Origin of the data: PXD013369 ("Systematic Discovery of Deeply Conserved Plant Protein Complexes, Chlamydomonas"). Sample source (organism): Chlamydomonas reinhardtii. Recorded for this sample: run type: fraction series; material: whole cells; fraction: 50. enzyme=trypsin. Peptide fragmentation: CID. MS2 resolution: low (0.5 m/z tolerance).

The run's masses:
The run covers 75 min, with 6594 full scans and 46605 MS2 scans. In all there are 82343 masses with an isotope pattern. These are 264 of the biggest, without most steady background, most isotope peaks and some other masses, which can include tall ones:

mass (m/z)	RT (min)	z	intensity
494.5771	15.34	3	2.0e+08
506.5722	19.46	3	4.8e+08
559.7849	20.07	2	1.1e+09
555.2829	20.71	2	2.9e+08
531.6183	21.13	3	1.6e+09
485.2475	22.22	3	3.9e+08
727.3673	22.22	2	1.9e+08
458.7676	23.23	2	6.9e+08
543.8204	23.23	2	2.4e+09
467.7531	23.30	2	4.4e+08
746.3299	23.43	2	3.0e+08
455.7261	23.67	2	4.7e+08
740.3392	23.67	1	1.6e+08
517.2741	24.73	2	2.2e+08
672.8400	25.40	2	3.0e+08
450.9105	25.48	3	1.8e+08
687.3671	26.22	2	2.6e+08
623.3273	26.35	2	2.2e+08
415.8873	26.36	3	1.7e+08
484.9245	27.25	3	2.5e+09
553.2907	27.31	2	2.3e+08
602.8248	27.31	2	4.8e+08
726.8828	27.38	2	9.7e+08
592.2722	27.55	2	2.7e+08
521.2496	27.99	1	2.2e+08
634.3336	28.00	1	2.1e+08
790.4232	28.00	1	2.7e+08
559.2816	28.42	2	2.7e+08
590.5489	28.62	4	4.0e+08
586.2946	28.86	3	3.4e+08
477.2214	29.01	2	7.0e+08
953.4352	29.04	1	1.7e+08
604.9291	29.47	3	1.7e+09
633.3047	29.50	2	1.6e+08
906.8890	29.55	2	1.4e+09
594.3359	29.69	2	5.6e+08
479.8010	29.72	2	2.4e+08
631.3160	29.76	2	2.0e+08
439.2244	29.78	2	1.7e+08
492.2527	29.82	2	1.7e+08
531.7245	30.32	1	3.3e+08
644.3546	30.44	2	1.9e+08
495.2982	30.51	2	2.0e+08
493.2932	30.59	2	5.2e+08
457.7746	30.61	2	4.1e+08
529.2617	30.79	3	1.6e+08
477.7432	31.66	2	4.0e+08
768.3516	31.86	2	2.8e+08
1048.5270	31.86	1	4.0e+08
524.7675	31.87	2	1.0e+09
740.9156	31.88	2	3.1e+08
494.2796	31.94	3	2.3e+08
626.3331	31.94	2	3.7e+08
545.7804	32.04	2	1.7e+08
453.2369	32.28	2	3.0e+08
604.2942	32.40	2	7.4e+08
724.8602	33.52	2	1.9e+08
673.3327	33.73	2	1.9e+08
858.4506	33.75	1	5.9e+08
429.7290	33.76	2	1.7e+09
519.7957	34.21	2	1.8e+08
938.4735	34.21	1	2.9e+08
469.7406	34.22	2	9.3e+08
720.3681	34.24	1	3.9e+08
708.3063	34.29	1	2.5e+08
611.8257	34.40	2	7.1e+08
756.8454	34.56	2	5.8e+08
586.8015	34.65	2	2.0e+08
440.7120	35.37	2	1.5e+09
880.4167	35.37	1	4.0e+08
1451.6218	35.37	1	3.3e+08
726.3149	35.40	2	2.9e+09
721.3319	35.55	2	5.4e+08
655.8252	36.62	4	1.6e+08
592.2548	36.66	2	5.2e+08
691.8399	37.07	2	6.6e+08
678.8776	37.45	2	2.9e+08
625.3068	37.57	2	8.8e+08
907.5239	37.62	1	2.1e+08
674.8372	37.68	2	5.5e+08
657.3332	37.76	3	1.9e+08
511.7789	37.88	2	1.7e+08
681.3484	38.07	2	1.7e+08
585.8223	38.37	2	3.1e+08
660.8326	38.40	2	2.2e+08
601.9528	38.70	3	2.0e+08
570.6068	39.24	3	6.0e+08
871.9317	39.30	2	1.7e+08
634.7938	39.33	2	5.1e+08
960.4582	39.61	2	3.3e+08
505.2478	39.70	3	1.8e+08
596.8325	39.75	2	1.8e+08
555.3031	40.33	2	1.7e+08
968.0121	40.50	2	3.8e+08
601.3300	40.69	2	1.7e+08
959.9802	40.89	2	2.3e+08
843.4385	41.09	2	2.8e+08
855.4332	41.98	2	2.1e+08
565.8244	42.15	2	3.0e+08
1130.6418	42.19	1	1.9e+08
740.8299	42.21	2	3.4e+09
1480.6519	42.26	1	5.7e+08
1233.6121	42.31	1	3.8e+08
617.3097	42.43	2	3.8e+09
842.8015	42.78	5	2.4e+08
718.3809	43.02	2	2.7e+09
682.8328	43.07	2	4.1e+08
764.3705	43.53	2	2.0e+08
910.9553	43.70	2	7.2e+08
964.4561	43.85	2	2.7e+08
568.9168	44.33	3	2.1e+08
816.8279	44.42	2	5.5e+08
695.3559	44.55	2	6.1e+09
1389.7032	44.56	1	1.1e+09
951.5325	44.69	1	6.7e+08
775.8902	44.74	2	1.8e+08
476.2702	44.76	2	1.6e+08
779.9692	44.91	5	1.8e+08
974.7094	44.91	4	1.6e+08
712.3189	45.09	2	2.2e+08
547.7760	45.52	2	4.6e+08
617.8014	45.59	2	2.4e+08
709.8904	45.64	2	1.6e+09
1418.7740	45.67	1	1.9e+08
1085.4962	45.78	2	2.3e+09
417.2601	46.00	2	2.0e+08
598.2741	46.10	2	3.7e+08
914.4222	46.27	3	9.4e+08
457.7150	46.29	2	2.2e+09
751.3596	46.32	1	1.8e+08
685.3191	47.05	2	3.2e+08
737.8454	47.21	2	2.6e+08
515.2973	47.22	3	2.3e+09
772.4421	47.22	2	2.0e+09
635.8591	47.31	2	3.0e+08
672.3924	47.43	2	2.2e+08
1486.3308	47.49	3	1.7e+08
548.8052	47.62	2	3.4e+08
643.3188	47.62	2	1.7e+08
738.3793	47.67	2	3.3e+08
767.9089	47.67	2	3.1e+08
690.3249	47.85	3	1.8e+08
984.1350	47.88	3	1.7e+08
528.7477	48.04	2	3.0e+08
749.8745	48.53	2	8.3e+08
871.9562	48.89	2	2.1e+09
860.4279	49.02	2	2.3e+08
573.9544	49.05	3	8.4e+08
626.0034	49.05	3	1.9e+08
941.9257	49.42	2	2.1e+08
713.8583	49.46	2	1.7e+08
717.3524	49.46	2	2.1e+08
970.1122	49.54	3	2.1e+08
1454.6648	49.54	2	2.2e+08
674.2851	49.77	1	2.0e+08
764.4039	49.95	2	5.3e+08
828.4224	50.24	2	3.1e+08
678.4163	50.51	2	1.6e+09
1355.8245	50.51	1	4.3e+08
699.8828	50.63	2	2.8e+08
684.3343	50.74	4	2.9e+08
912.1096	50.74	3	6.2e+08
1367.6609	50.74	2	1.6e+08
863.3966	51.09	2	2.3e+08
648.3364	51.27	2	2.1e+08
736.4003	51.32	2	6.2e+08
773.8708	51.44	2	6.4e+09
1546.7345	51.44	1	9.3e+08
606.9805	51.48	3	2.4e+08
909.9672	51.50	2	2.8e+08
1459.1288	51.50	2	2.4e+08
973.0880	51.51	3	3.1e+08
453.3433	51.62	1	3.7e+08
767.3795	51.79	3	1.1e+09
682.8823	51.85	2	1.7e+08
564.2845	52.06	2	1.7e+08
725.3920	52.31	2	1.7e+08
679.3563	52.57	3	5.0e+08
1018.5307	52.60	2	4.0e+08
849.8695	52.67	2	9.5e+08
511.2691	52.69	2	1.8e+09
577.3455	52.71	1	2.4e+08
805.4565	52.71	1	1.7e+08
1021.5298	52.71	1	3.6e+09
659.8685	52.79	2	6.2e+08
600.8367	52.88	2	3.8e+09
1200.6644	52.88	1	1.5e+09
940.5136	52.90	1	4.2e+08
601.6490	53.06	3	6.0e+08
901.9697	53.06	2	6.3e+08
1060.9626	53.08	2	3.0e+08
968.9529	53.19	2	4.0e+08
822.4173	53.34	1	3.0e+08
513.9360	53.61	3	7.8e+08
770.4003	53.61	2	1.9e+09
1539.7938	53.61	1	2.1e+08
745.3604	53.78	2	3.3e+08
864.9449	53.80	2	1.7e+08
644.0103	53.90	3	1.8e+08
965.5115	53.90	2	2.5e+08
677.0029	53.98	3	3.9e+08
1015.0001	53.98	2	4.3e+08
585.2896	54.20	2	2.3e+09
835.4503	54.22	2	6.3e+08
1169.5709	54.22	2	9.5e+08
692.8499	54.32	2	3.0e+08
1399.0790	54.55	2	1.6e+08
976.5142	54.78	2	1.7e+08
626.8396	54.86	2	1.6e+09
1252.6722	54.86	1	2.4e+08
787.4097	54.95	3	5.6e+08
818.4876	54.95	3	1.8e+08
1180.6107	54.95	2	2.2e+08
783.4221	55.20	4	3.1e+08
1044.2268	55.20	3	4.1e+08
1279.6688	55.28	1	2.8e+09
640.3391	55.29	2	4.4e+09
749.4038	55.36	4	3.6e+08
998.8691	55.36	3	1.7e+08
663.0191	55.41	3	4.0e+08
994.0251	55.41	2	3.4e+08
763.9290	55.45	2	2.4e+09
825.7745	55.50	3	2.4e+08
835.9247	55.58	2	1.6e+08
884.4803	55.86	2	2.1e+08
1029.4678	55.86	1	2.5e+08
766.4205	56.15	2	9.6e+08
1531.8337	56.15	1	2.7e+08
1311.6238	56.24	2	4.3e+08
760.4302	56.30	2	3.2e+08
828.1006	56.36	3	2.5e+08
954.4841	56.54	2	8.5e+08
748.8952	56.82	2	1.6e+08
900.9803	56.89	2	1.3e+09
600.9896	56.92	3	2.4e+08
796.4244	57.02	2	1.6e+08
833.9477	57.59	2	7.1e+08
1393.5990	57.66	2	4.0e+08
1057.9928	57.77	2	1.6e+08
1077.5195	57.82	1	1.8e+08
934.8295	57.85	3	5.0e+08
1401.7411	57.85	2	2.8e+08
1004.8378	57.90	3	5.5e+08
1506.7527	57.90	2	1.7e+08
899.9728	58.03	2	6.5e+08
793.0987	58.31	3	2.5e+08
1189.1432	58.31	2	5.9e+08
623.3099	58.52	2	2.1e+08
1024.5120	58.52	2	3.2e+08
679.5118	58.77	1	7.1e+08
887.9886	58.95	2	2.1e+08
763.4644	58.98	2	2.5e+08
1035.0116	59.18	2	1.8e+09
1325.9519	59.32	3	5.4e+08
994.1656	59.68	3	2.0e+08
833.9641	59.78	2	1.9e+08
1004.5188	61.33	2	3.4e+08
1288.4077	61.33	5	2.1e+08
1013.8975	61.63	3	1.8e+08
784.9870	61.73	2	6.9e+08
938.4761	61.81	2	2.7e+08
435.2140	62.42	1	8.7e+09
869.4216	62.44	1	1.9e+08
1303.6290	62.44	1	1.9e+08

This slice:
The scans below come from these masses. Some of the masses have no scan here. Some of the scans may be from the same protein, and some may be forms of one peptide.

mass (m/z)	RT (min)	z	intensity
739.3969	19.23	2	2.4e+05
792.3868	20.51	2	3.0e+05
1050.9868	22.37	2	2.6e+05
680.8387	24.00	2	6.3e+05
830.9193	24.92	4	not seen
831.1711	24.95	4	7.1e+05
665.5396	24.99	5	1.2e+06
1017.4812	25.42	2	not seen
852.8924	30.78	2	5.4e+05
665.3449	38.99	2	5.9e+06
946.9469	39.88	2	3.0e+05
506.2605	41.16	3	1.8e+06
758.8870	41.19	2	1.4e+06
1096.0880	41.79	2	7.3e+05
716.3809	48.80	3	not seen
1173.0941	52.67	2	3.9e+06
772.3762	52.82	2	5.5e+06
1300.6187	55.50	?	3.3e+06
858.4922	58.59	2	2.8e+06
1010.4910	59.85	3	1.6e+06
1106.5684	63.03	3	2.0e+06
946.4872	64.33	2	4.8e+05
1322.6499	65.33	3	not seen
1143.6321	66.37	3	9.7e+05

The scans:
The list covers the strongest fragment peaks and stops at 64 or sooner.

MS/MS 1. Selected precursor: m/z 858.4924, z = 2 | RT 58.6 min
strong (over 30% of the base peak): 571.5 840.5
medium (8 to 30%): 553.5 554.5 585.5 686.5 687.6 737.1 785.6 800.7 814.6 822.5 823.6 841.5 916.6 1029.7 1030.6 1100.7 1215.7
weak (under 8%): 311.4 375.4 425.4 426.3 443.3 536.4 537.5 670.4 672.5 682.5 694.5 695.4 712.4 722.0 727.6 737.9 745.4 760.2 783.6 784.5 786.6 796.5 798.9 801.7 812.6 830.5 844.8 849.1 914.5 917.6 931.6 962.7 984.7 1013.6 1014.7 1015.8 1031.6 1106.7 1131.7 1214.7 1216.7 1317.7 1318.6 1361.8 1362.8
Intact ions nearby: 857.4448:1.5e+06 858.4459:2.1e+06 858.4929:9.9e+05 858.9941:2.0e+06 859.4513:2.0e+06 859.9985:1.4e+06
Match: LLQFNALMVTPLLDK (prob. 0.99)
Fragment annotation:
375.4,y3
585.5,y5
670.4,b6-17
686.5,y6
783.6,b7-17
785.6,y7
786.6,y7 13C
800.7,b7
801.7,b7 13C
914.5,b8-17
916.6,y8
917.6,y8 13C
931.6,b8
1013.6,b9-17
1014.7,b9-17 13C
1029.7,y9
1030.6,b9
1031.6,b9 13C
1100.7,y10
1131.7,b10
1214.7,y11
1361.8,y12
1362.8,y12 13C

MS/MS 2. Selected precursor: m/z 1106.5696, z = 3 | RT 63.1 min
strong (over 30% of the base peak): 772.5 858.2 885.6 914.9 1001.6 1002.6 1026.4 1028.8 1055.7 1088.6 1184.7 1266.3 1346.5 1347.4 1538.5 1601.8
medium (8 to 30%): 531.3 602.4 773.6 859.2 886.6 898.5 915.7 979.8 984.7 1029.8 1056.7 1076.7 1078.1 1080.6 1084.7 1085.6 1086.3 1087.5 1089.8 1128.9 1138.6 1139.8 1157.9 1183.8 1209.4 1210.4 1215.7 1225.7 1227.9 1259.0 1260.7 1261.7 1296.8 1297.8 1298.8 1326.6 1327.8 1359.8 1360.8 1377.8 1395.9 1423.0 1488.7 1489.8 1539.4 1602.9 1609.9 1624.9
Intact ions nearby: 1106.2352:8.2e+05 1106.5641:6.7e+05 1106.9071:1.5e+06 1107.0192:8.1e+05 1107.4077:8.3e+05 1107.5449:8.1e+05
Match: DSVAVVDLYNAIVELPDATDLTPQTVADVGSK isolated at M+2 (prob. 0.90)
Fragment annotation:
858.2,y17^2
898.5,b17-18^2
914.9,y18^2
984.7,y10-17 or b19-18^2
1001.6,y10
1002.6,y10 13C
1028.8,y20^2
1215.7,y12
1260.7,b12
1261.7,b12 13C
1359.8,b13
1360.8,b13 13C
1423.0,y27^2
1488.7,b14
1601.8,b15
1602.9,b15 13C

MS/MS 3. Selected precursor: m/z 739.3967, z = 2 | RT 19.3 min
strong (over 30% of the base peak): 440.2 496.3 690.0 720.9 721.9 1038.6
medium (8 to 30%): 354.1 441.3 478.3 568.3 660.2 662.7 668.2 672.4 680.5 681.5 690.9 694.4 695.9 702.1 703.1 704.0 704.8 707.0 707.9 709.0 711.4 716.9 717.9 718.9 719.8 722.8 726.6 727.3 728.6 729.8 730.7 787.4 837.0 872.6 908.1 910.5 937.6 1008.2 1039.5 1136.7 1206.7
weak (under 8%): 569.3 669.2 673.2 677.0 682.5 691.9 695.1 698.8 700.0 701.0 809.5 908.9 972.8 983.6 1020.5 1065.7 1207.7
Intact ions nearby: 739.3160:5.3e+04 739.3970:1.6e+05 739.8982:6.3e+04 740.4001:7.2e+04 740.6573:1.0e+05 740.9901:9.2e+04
Match: AAGAAAQQQLQPAPR (prob. 0.99)
Fragment annotation:
440.2,y4
441.3,y4 13C
568.3,y5
569.3,y5 13C
681.5,y6
682.5,y6 13C
704.0,y14^2
809.5,y7
910.5,b10
937.6,y8
1020.5,b11-18
1038.6,b11
1039.5,b11 13C
1065.7,y9
1136.7,y10
1206.7,b13

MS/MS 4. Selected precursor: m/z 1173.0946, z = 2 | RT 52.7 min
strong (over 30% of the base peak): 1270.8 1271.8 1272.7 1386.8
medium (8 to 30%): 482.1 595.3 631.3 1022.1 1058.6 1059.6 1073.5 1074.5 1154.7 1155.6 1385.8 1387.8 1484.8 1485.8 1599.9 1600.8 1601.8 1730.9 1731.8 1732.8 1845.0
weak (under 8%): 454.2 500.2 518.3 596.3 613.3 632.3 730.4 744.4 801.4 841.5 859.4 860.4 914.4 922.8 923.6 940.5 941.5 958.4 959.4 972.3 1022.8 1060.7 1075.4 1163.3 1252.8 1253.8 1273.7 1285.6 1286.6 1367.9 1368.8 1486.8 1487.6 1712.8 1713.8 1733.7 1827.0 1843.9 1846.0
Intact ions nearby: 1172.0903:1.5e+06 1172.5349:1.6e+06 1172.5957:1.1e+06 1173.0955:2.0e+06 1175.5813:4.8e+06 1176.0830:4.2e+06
Match: EGDVVIMDVDPDGSIAVLAGDKK isolated at M+2 (prob. 0.99)
Fragment annotation:
500.2,b5
518.3,y5
595.3,b6-18
613.3,b6
631.3,y6
632.3,y6 13C
730.4,y7
744.4,b7
801.4,y8
841.5,b8-18
859.4,b8
940.5,b9-18
958.4,b9
1058.6,y11
1073.5,b10
1074.5,b10 13C
1155.6,y12-18
1163.3,precursor-18^2
1252.8,y13-18
1253.8,y13-17
1270.8,y13
1285.6,b12
1286.6,b12 13C
1367.9,y14-18
1368.8,y14-17
1385.8,y14
1484.8,y15
1599.9,y16
1712.8,b17
1713.8,y17-17
1730.9,y17
1827.0,y18-17
1843.9,y18

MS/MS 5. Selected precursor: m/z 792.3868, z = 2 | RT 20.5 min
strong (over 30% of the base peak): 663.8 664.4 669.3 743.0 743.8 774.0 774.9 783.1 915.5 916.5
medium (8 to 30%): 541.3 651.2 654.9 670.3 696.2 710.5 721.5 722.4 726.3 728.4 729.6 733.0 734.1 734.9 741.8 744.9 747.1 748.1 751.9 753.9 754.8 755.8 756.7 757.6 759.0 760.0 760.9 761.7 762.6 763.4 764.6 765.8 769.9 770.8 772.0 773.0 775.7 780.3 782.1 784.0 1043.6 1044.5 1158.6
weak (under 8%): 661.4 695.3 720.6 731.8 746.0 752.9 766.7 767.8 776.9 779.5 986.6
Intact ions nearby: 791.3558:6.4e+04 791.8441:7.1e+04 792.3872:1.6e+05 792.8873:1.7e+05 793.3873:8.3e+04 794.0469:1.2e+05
Match: AGEPADGAPATAAAASGAK (prob. 0.99)
Fragment annotation:
541.3,b6
651.2,b8-18
663.8,y16^2
669.3,b8
670.3,b8 13C
728.4,y17^2
783.1,precursor-18^2
915.5,y11
916.5,y11 13C
986.6,y12
1043.6,y13
1044.5,y13 13C
1158.6,y14

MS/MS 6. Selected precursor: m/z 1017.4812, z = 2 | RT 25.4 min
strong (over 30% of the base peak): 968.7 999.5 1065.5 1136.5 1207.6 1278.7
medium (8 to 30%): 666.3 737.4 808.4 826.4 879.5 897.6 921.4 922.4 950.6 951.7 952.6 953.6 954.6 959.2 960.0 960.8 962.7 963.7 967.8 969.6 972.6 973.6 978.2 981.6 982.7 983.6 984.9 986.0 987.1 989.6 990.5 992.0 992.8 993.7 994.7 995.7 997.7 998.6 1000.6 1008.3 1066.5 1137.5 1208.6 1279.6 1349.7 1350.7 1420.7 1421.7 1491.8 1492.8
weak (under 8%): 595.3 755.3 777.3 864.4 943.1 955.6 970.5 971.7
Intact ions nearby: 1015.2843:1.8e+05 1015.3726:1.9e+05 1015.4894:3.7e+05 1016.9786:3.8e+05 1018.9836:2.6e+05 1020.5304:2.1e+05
Match: SPAGGTAAAAAAAGSGSGSGGGSLDK isolated at M+1 (prob. 0.90)
Fragment annotation:
595.3,b8-18
666.3,b9-18
737.4,b10-18
755.3,b10
777.3,y9
808.4,b11-18
826.4,b11
864.4,y10
879.5,b12-18
897.6,b12
921.4,y11
922.4,y11 13C
968.7,b13
969.6,b13 13C
990.5,y12-18
1008.3,precursor-18^2
1065.5,y13
1066.5,y13 13C
1136.5,y14
1137.5,y14 13C
1207.6,y15
1208.6,y15 13C
1278.7,y16
1279.6,y16 13C
1349.7,y17
1350.7,y17 13C
1420.7,y18
1421.7,y18 13C
1491.8,y19
1492.8,y19 13C

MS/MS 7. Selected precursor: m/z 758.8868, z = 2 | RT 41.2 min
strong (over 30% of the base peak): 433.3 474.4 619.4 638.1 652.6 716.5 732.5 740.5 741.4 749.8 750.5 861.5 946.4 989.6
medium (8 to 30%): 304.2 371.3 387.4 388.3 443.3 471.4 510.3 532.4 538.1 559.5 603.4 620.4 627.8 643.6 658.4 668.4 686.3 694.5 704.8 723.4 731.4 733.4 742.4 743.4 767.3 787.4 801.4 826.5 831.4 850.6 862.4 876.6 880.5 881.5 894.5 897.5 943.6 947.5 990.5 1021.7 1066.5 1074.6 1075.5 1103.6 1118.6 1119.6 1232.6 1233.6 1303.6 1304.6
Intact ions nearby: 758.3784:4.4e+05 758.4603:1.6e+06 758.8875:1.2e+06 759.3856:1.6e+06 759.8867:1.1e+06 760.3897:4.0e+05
Match: EISLKDDLEPAMR (prob. 0.99)
Fragment annotation:
443.3,b4
474.4,y4
538.1,y9^2
603.4,y5
638.1,y11^2
658.4,a6
668.4,b6-18
694.5,y12^2
716.5,y6
749.8,precursor-18^2
801.4,b7
831.4,y7
897.5,b8-17
946.4,y8
947.5,y8 13C
1074.6,y9
1075.5,y9 13C

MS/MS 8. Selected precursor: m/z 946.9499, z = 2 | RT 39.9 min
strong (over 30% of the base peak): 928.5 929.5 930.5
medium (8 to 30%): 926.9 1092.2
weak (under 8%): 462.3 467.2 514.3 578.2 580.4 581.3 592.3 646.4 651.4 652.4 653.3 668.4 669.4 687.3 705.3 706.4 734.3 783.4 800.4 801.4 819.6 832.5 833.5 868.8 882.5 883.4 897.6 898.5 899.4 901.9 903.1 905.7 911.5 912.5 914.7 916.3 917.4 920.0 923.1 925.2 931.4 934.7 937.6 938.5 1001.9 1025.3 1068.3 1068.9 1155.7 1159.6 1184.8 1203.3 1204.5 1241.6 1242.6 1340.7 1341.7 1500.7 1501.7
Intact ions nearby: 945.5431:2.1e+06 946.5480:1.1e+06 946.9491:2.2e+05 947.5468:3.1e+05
Match: GVVHC(cam)VGGYMVGVGVSC(cam)R (prob. 0.99)
Fragment annotation:
578.2,y5
652.4,b6
653.3,b6 13C
734.3,y7
833.5,y8
911.5,b9-18
912.5,b9-18 13C
929.5,b9
930.5,b9 13C
1159.6,b11
1241.6,y12
1242.6,y12 13C
1340.7,y13
1341.7,y13 13C
1500.7,y14
1501.7,y14 13C

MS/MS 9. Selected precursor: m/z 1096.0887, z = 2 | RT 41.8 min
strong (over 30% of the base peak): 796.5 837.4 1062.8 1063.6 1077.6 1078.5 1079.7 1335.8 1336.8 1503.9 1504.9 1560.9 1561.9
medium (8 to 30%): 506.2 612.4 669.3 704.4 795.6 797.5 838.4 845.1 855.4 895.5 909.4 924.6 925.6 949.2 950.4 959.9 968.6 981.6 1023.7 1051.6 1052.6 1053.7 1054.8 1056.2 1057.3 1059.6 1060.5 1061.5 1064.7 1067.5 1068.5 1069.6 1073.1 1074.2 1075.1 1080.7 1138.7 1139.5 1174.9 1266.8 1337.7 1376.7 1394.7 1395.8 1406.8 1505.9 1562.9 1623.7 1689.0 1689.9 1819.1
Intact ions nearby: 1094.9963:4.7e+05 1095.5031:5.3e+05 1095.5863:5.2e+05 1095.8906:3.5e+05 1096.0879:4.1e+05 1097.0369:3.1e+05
Match: GSGATGAGAGPAPSVQQPNLVVVR isolated at M+1 (prob. 0.98)
Fragment annotation:
612.4,b9-18
669.3,b10-18
796.5,y7
797.5,y7 13C
837.4,b12-18
838.4,b12-18 13C
845.1,y17^2
855.4,b12
924.6,y8
925.6,y8 13C
1023.7,y22^2
1052.6,y9
1138.7,b15
1139.5,b15 13C
1266.8,b16
1335.8,y12
1336.8,y12 13C
1376.7,b17-18
1394.7,b17
1395.8,b17 13C
1406.8,y13
1503.9,y14
1504.9,y14 13C
1560.9,y15
1561.9,y15 13C
1689.0,y17
1689.9,y17 13C

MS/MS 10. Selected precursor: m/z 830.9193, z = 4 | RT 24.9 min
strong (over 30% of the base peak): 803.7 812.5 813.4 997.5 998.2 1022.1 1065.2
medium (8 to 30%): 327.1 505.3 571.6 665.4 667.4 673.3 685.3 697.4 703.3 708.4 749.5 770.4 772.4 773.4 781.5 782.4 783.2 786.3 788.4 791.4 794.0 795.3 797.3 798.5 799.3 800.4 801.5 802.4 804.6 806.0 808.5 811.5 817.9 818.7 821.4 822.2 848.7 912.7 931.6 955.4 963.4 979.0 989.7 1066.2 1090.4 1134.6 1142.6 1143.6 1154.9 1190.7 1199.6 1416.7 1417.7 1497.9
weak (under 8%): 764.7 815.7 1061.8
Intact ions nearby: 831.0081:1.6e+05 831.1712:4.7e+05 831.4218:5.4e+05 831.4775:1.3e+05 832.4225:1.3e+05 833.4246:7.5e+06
Match: KEEAAEAAAAAGEKPAEAKPEEPKEDAVTQVR (prob. 0.99)
Fragment annotation:
673.3,y6
749.5,y13^2
764.7,y21-17^3
770.4,y7-18 or y21^3
772.4,a8
782.4,b8-18
783.2,b8-18 13C
788.4,y7
794.0,y22^3
812.5,b17^2
848.7,b18^2
912.7,b19^2
931.6,y27^3
955.4,y28^3
979.0,y29^3
997.5,y18^2
1022.1,y30^3
1061.8,y19^2
1065.2,y31^3
1090.4,b22^2
1142.6,y10
1143.6,y10 13C
1154.9,y21^2
1199.6,b13
1497.9,y13

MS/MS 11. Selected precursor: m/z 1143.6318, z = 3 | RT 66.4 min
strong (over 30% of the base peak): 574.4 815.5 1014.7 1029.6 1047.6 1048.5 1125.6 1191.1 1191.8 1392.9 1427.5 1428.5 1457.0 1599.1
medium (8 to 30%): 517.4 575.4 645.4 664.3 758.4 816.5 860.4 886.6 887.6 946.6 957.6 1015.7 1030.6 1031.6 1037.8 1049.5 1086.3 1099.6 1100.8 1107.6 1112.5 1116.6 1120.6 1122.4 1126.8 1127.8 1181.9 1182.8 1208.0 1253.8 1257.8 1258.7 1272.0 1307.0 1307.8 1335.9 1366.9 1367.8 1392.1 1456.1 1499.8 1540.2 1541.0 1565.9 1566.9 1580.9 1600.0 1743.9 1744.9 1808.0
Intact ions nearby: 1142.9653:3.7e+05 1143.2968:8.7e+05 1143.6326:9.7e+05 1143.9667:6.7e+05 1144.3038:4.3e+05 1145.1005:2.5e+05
Match: DGTQQFLSGIPLPLLYPGFLAAIGAAGLAGSVVGR isolated at M+2 (prob. 0.80) / DGTQ(deam)QFLSGIPLPLLYPGFLAAIGAAGLAGSVVGR isolated at M+1 (prob. 0.05) / DGTQQ(deam)FLSGIPLPLLYPGFLAAIGAAGLAGSVVGR isolated at M+1 (prob. 0.05)
Fragment annotation (first sequence):
517.4,y5
574.4,y6
575.4,y6 13C
645.4,y7
758.4,y8
815.5,y9
816.5,y9 13C
860.4,b8-17
886.6,y10
957.6,y11
1014.7,y12
1015.7,y12 13C
1029.6,b10-18
1047.6,b10
1048.5,b10 13C
1116.6,a11
1181.9,y25-18^2
1191.1,y25^2
1257.8,b12
1258.7,b12 13C
1307.0,b26^2
1366.9,y29-18^2
1392.1,b28^2
1427.5,b29^2
1456.1,b30^2
1580.9,b15
1743.9,b16
1744.9,b16 13C

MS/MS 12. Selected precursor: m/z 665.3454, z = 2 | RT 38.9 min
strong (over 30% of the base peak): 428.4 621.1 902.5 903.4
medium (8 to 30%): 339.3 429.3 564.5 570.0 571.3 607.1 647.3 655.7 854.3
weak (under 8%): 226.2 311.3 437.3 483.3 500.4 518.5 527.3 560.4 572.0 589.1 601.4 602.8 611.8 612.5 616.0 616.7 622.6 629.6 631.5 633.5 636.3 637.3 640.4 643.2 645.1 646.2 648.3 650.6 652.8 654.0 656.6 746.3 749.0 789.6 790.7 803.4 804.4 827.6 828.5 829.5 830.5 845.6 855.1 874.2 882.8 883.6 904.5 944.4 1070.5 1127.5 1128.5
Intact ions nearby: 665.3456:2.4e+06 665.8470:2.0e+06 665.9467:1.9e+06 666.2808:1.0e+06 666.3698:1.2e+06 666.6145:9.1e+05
Match: M(ox)RAEIDAVPAGIA (prob. 0.75)
Fragment annotation:
428.4,y5
429.3,y5 13C
527.3,y6
564.5,b11^2
621.1,b12^2
803.4,b7
804.4,b7 13C
902.5,b8
903.4,b8 13C
1070.5,b10
1127.5,b11
1128.5,b11 13C

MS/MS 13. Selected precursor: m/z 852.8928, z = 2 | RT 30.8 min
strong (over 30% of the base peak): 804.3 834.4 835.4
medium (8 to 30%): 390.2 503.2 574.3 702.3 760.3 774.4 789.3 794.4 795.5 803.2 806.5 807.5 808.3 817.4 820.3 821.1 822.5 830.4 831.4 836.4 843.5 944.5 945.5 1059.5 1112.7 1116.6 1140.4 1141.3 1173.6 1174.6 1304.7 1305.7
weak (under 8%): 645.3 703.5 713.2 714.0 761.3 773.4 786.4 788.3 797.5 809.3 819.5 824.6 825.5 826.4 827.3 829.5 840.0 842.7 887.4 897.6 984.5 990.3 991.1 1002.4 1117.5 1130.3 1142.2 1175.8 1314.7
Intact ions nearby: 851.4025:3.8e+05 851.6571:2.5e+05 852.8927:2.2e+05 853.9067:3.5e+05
Match: VGGADMGGDGGGAGAALTNR isolated at M+1 (prob. 0.99)
Fragment annotation:
390.2,y3
503.2,y4 or a6
574.3,y5
702.3,y7
703.5,y7 13C
760.3,b9
761.3,b9 13C
773.4,y8
774.4,y18^2
789.3,a10
817.4,b10
830.4,y9
843.5,precursor-18^2
887.4,y10
944.5,y11
945.5,y11 13C
984.5,b13-18
1002.4,b13
1059.5,y12
1116.6,y13
1117.5,y13 13C
1130.3,b15
1173.6,y14
1174.6,y14 13C
1304.7,y15
1305.7,y15 13C
1314.7,b17

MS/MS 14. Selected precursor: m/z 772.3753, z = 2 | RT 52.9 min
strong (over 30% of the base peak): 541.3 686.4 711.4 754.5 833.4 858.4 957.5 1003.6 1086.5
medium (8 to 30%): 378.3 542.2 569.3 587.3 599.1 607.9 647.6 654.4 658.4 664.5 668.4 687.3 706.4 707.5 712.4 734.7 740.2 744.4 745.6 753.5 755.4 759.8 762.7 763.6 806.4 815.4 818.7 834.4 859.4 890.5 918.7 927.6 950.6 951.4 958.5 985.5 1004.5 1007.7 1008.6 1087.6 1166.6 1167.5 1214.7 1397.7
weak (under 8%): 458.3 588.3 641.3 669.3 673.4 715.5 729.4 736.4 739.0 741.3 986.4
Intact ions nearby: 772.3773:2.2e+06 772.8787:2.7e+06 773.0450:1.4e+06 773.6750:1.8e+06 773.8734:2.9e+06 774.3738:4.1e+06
Match: SELQEVFGLYC(cam)AK (prob. 0.99)
Fragment annotation:
378.3,y3
458.3,b4
541.3,y4
542.2,y4 13C
569.3,b5-18
587.3,b5
588.3,b5 13C
607.9,y10^2
654.4,y5
658.4,a6
664.5,y11^2
668.4,b6-18
686.4,b6
687.3,b6 13C
711.4,y6
712.4,y6 13C
815.4,b7-18
833.4,b7
834.4,b7 13C
858.4,y7
859.4,y7 13C
890.5,b8
957.5,y8
958.5,y8 13C
985.5,b9-18
1003.6,b9
1004.5,b9 13C
1086.5,y9
1087.6,y9 13C
1166.6,b10
1167.5,b10 13C
1214.7,y10
1397.7,b12

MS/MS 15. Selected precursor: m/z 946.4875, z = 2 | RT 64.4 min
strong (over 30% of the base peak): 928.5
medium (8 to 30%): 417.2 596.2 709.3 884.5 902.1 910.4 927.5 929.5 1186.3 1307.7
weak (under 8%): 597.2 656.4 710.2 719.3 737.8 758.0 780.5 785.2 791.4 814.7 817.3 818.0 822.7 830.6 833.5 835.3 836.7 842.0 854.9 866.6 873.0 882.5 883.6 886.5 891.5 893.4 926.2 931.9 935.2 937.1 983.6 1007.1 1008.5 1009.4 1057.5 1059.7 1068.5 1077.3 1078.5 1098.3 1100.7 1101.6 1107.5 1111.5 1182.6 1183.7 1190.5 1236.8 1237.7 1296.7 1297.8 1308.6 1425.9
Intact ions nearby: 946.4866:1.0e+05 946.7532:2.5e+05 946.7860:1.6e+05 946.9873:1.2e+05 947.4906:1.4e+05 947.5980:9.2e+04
Match: DVASLVAEVDALLEYER (prob. 0.99)
Fragment annotation:
596.2,y4
597.2,y4 13C
656.4,b7
709.3,y5
710.2,y5 13C
884.5,b9
893.4,y7
1008.5,y8
1107.5,y9
1183.7,b12
1296.7,b13
1297.8,b13 13C
1307.7,y11
1308.6,y11 13C
1425.9,b14

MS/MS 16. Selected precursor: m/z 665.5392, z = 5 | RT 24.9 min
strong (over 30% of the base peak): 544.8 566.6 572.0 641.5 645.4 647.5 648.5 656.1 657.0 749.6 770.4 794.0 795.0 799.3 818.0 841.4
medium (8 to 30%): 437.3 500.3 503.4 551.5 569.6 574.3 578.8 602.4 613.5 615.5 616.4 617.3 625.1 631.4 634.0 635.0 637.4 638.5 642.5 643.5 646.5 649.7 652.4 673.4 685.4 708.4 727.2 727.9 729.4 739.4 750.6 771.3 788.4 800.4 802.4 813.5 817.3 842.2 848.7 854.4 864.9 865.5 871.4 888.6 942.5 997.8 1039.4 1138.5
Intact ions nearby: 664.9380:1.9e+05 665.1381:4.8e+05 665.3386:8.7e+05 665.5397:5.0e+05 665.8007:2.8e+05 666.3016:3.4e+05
Match: KEEAAEAAAAAGEKPAEAKPEEPKEDAVTQVR isolated at M+3 (prob. 0.99)
Fragment annotation:
503.4,y4
572.0,y10^2
602.4,y5
673.4,y6
729.4,b7
749.6,y13^2
770.4,y21^3 or y7-18
788.4,y7
794.0,y22^3
841.4,y24^3
848.7,b18^2
854.4,b9-17
871.4,b9
942.5,b10
997.8,y18^2
1138.5,b23^2

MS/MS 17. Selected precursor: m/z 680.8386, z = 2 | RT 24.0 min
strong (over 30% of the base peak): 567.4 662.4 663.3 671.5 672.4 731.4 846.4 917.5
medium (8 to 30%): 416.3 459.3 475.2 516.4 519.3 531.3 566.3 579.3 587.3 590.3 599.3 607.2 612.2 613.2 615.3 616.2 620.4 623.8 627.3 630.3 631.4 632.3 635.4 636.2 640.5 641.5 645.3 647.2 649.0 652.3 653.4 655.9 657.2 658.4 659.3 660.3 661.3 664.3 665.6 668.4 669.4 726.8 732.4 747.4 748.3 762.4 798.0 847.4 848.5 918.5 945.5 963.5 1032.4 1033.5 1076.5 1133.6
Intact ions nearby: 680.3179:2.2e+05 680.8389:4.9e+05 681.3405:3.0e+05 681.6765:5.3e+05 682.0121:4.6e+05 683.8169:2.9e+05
Match: GGLTDADAEDLKR (prob. 0.99)
Fragment annotation:
416.3,y3
459.3,y8^2
531.3,y4
567.4,y10^2
612.2,b7-18
623.8,y11^2
630.3,b7
652.3,y12^2
660.3,y5
671.5,precursor-18^2
731.4,y6
732.4,y6 13C
846.4,y7
847.4,y7 13C
917.5,y8
918.5,y8 13C
1032.4,y9
1033.5,y9 13C
1133.6,y10

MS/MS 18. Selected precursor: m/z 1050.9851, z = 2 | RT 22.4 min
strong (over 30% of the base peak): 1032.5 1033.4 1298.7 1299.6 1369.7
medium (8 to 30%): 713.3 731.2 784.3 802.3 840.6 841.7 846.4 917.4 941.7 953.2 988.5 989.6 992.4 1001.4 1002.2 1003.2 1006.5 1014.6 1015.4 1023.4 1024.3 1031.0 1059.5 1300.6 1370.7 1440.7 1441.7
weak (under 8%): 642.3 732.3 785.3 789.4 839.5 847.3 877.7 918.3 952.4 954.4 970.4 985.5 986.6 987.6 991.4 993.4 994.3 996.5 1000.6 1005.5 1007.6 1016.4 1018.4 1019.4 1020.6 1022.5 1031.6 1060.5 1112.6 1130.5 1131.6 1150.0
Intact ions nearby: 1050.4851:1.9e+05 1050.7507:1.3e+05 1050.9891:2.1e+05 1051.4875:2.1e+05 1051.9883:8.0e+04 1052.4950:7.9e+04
Match: (pyro)-QGSWRWWVDDAAAVWER (prob. 0.90)
Fragment annotation:
642.3,y5-18
713.3,y6-18
731.2,y6
784.3,b6
802.3,y7
917.4,y8
918.3,y8 13C
952.4,b7-18
953.2,b7-17
954.4,b7-17 13C
970.4,b7
1032.5,y9

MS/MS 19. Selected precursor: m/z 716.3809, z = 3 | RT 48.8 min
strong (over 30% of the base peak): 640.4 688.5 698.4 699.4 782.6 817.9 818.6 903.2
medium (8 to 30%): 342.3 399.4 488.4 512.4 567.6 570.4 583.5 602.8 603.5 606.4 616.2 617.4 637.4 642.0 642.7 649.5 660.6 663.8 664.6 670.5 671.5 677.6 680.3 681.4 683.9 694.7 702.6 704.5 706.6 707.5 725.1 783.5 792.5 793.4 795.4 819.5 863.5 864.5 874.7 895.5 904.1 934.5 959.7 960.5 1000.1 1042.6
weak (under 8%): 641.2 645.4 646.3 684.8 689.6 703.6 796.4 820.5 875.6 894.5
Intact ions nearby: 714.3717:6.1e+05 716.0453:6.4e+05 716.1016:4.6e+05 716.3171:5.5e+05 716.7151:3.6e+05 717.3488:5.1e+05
Match: DILGLADEDAAPVHIEVGRR isolated at M+1 (prob. 0.99)
Fragment annotation:
342.3,b3
399.4,b4
512.4,b5
567.6,y10^2
583.5,b6 or y16^3
602.8,y11^2
616.2,y5
640.4,y18^3
660.6,y12^2
680.3,b7-18
698.4,b7
699.4,b7 13C
725.1,y13^2
782.6,y14^2
817.9,y15^2
874.7,y16^2
903.2,y17^2
959.7,y18^2

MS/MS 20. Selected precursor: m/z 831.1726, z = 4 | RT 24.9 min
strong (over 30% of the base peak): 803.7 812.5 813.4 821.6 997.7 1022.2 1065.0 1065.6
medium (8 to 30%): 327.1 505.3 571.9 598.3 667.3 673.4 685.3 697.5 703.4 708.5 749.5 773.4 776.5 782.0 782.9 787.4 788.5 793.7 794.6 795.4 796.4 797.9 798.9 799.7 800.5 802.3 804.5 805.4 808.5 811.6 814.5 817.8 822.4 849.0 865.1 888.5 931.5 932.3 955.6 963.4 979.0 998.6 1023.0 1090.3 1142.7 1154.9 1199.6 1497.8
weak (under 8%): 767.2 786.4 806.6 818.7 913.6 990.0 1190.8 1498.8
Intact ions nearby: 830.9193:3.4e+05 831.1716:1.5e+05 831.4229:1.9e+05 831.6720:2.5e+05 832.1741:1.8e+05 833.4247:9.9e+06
Match: KEEAAEAAAAAGEKPAEAKPEEPKEDAVTQVR isolated at M+1 (prob. 0.99)
Fragment annotation:
571.9,y10^2
673.4,y6
749.5,y13^2
788.5,y7
800.5,b8
802.3,b24^3
817.8,y23^3
865.1,y25^3
913.6,y16^2
979.0,y29^3
997.7,y18^2
1022.2,y30^3
1065.0,y31^3
1090.3,b22^2
1142.7,y10
1154.9,y21^2
1199.6,b13
1497.8,y13
1498.8,y13 13C

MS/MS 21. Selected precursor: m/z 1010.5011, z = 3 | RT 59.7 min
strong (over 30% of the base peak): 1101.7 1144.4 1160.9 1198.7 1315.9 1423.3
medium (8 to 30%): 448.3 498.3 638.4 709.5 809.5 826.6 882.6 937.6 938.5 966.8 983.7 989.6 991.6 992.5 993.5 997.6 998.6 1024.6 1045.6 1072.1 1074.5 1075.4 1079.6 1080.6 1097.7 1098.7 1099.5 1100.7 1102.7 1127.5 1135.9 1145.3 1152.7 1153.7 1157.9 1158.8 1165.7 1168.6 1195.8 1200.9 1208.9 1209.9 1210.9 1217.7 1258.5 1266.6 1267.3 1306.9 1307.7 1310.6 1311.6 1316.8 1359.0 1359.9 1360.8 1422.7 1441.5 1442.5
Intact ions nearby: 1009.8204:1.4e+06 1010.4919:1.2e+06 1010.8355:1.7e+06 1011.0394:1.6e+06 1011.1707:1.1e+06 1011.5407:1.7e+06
Match: LNSLADVLGMSQQEVMSAQSDLAEQAYK isolated at M+3 (prob. 0.80)
Fragment annotation:
638.4,y5
709.5,y6
809.5,b8-17
826.6,b8
937.6,y8
997.6,b10-17
1024.6,y9
1045.6,b20^2
1101.7,b11
1102.7,b11 13C
1152.7,y10
1153.7,y10 13C
1157.9,y21^2
1310.6,y12
1311.6,y12 13C

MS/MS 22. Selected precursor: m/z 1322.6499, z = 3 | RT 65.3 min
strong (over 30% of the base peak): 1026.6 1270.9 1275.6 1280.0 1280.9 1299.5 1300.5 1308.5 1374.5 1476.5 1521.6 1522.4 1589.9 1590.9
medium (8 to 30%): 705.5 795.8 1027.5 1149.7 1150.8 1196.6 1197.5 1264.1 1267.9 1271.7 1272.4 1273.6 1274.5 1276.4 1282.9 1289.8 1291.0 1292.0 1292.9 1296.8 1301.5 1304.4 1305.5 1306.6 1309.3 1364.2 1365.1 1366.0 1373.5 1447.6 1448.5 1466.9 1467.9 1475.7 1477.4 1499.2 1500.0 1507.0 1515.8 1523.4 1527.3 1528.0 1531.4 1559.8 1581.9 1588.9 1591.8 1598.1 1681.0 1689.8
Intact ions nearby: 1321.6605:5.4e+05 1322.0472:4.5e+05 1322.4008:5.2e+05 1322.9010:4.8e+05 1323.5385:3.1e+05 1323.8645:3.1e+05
Match: unidentified

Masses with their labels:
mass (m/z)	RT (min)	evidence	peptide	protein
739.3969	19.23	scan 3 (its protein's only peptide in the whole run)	AAGAAAQQQLQPAPR	tRNA/rRNA methyltransferase SpoU type domain-containing protein (A0A2K3CSZ5) (rests on one peptide)
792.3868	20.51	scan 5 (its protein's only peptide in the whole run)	AGEPADGAPATAAAASGAK	Uncharacterized protein (A0A2K3CZU5) (rests on one peptide)
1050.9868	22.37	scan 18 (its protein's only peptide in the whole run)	(pyro)-QGSWRWWVDDAAAVWER	Nicastrin (A0A2K3DQH1) (rests on one peptide)
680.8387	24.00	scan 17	GGLTDADAEDLKR	Uncharacterized protein (A0A2K3DB95)
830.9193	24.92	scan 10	KEEAAEAAAAAGEKPAEAKPEEPKEDAVTQVR	Uncharacterized protein (A0A2K3DB95)
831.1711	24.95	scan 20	KEEAAEAAAAAGEKPAEAKPEEPKEDAVTQVR isolated at M+1	Uncharacterized protein (A0A2K3DB95)
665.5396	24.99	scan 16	KEEAAEAAAAAGEKPAEAKPEEPKEDAVTQVR isolated at M+3	Uncharacterized protein (A0A2K3DB95)
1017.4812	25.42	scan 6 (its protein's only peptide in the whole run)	SPAGGTAAAAAAAGSGSGSGGGSLDK isolated at M+1	Uncharacterized protein (A0A2K3CZU5) (rests on one peptide)
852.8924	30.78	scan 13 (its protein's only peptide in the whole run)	VGGADMGGDGGGAGAALTNR isolated at M+1	Uncharacterized protein (A0A2K3CZU5) (rests on one peptide)
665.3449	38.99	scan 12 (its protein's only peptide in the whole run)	M(ox)RAEIDAVPAGIA (uncertain)	Clp ATPase C-terminal domain-containing protein (A0A2K3E4J3), if the peptide is right (rests on one peptide)
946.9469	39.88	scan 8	GVVHC(cam)VGGYMVGVGVSC(cam)R	Acetyl-coenzyme A synthetase (A8JFR9)
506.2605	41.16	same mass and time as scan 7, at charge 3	EISLKDDLEPAMR	Uncharacterized protein (A0A2K3DB95)
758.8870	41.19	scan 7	EISLKDDLEPAMR	Uncharacterized protein (A0A2K3DB95)
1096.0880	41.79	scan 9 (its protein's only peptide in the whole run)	GSGATGAGAGPAPSVQQPNLVVVR isolated at M+1	Uncharacterized protein (A0A2K3CZU5) (rests on one peptide)
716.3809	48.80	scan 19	DILGLADEDAAPVHIEVGRR isolated at M+1	Uncharacterized protein (A0A2K3DB95)
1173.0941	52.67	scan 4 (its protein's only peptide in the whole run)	EGDVVIMDVDPDGSIAVLAGDKK isolated at M+2	Clp ATPase C-terminal domain-containing protein (A0A2K3E4J3) (rests on one peptide)
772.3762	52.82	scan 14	SELQEVFGLYC(cam)AK	Uncharacterized protein (A0A2K3DB95)
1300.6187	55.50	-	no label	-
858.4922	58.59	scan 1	LLQFNALMVTPLLDK	Uncharacterized protein (A0A2K3DB95)
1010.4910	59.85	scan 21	LNSLADVLGMSQQEVMSAQSDLAEQAYK isolated at M+3 (uncertain)	Uncharacterized protein (A0A2K3DB95), if the peptide is right
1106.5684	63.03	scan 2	DSVAVVDLYNAIVELPDATDLTPQTVADVGSK isolated at M+2	Uncharacterized protein (A0A2K3DB95)
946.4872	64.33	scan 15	DVASLVAEVDALLEYER	Uncharacterized protein (A0A2K3DB95)
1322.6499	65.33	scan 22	no label	-
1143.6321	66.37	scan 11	DGTQQFLSGIPLPLLYPGFLAAIGAAGLAGSVVGR isolated at M+2 (uncertain)	Uncharacterized protein (A0A2K3DB95)

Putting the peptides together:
- Scans 1, 2, 7, 10, 11, 14, 15, 16, 17, 19 and 20: 9 peptides of Uncharacterized protein (CHLRE_10g452450v5, A0A2K3DB95). These scans cover residues 68-102, 138-169, 214-233, 365-381, 527-539, 637-651, 675-706, 726-738 and 983-995 of its 1046 residues. Scan 21 may belong here too.
- Scans 5, 6, 9 and 13: 4 peptides of Uncharacterized protein (CHLRE_13g573450v5, A0A2K3CZU5). These scans cover residues 54-77, 591-610, 819-837 and 1594-1619 of its 1867 residues.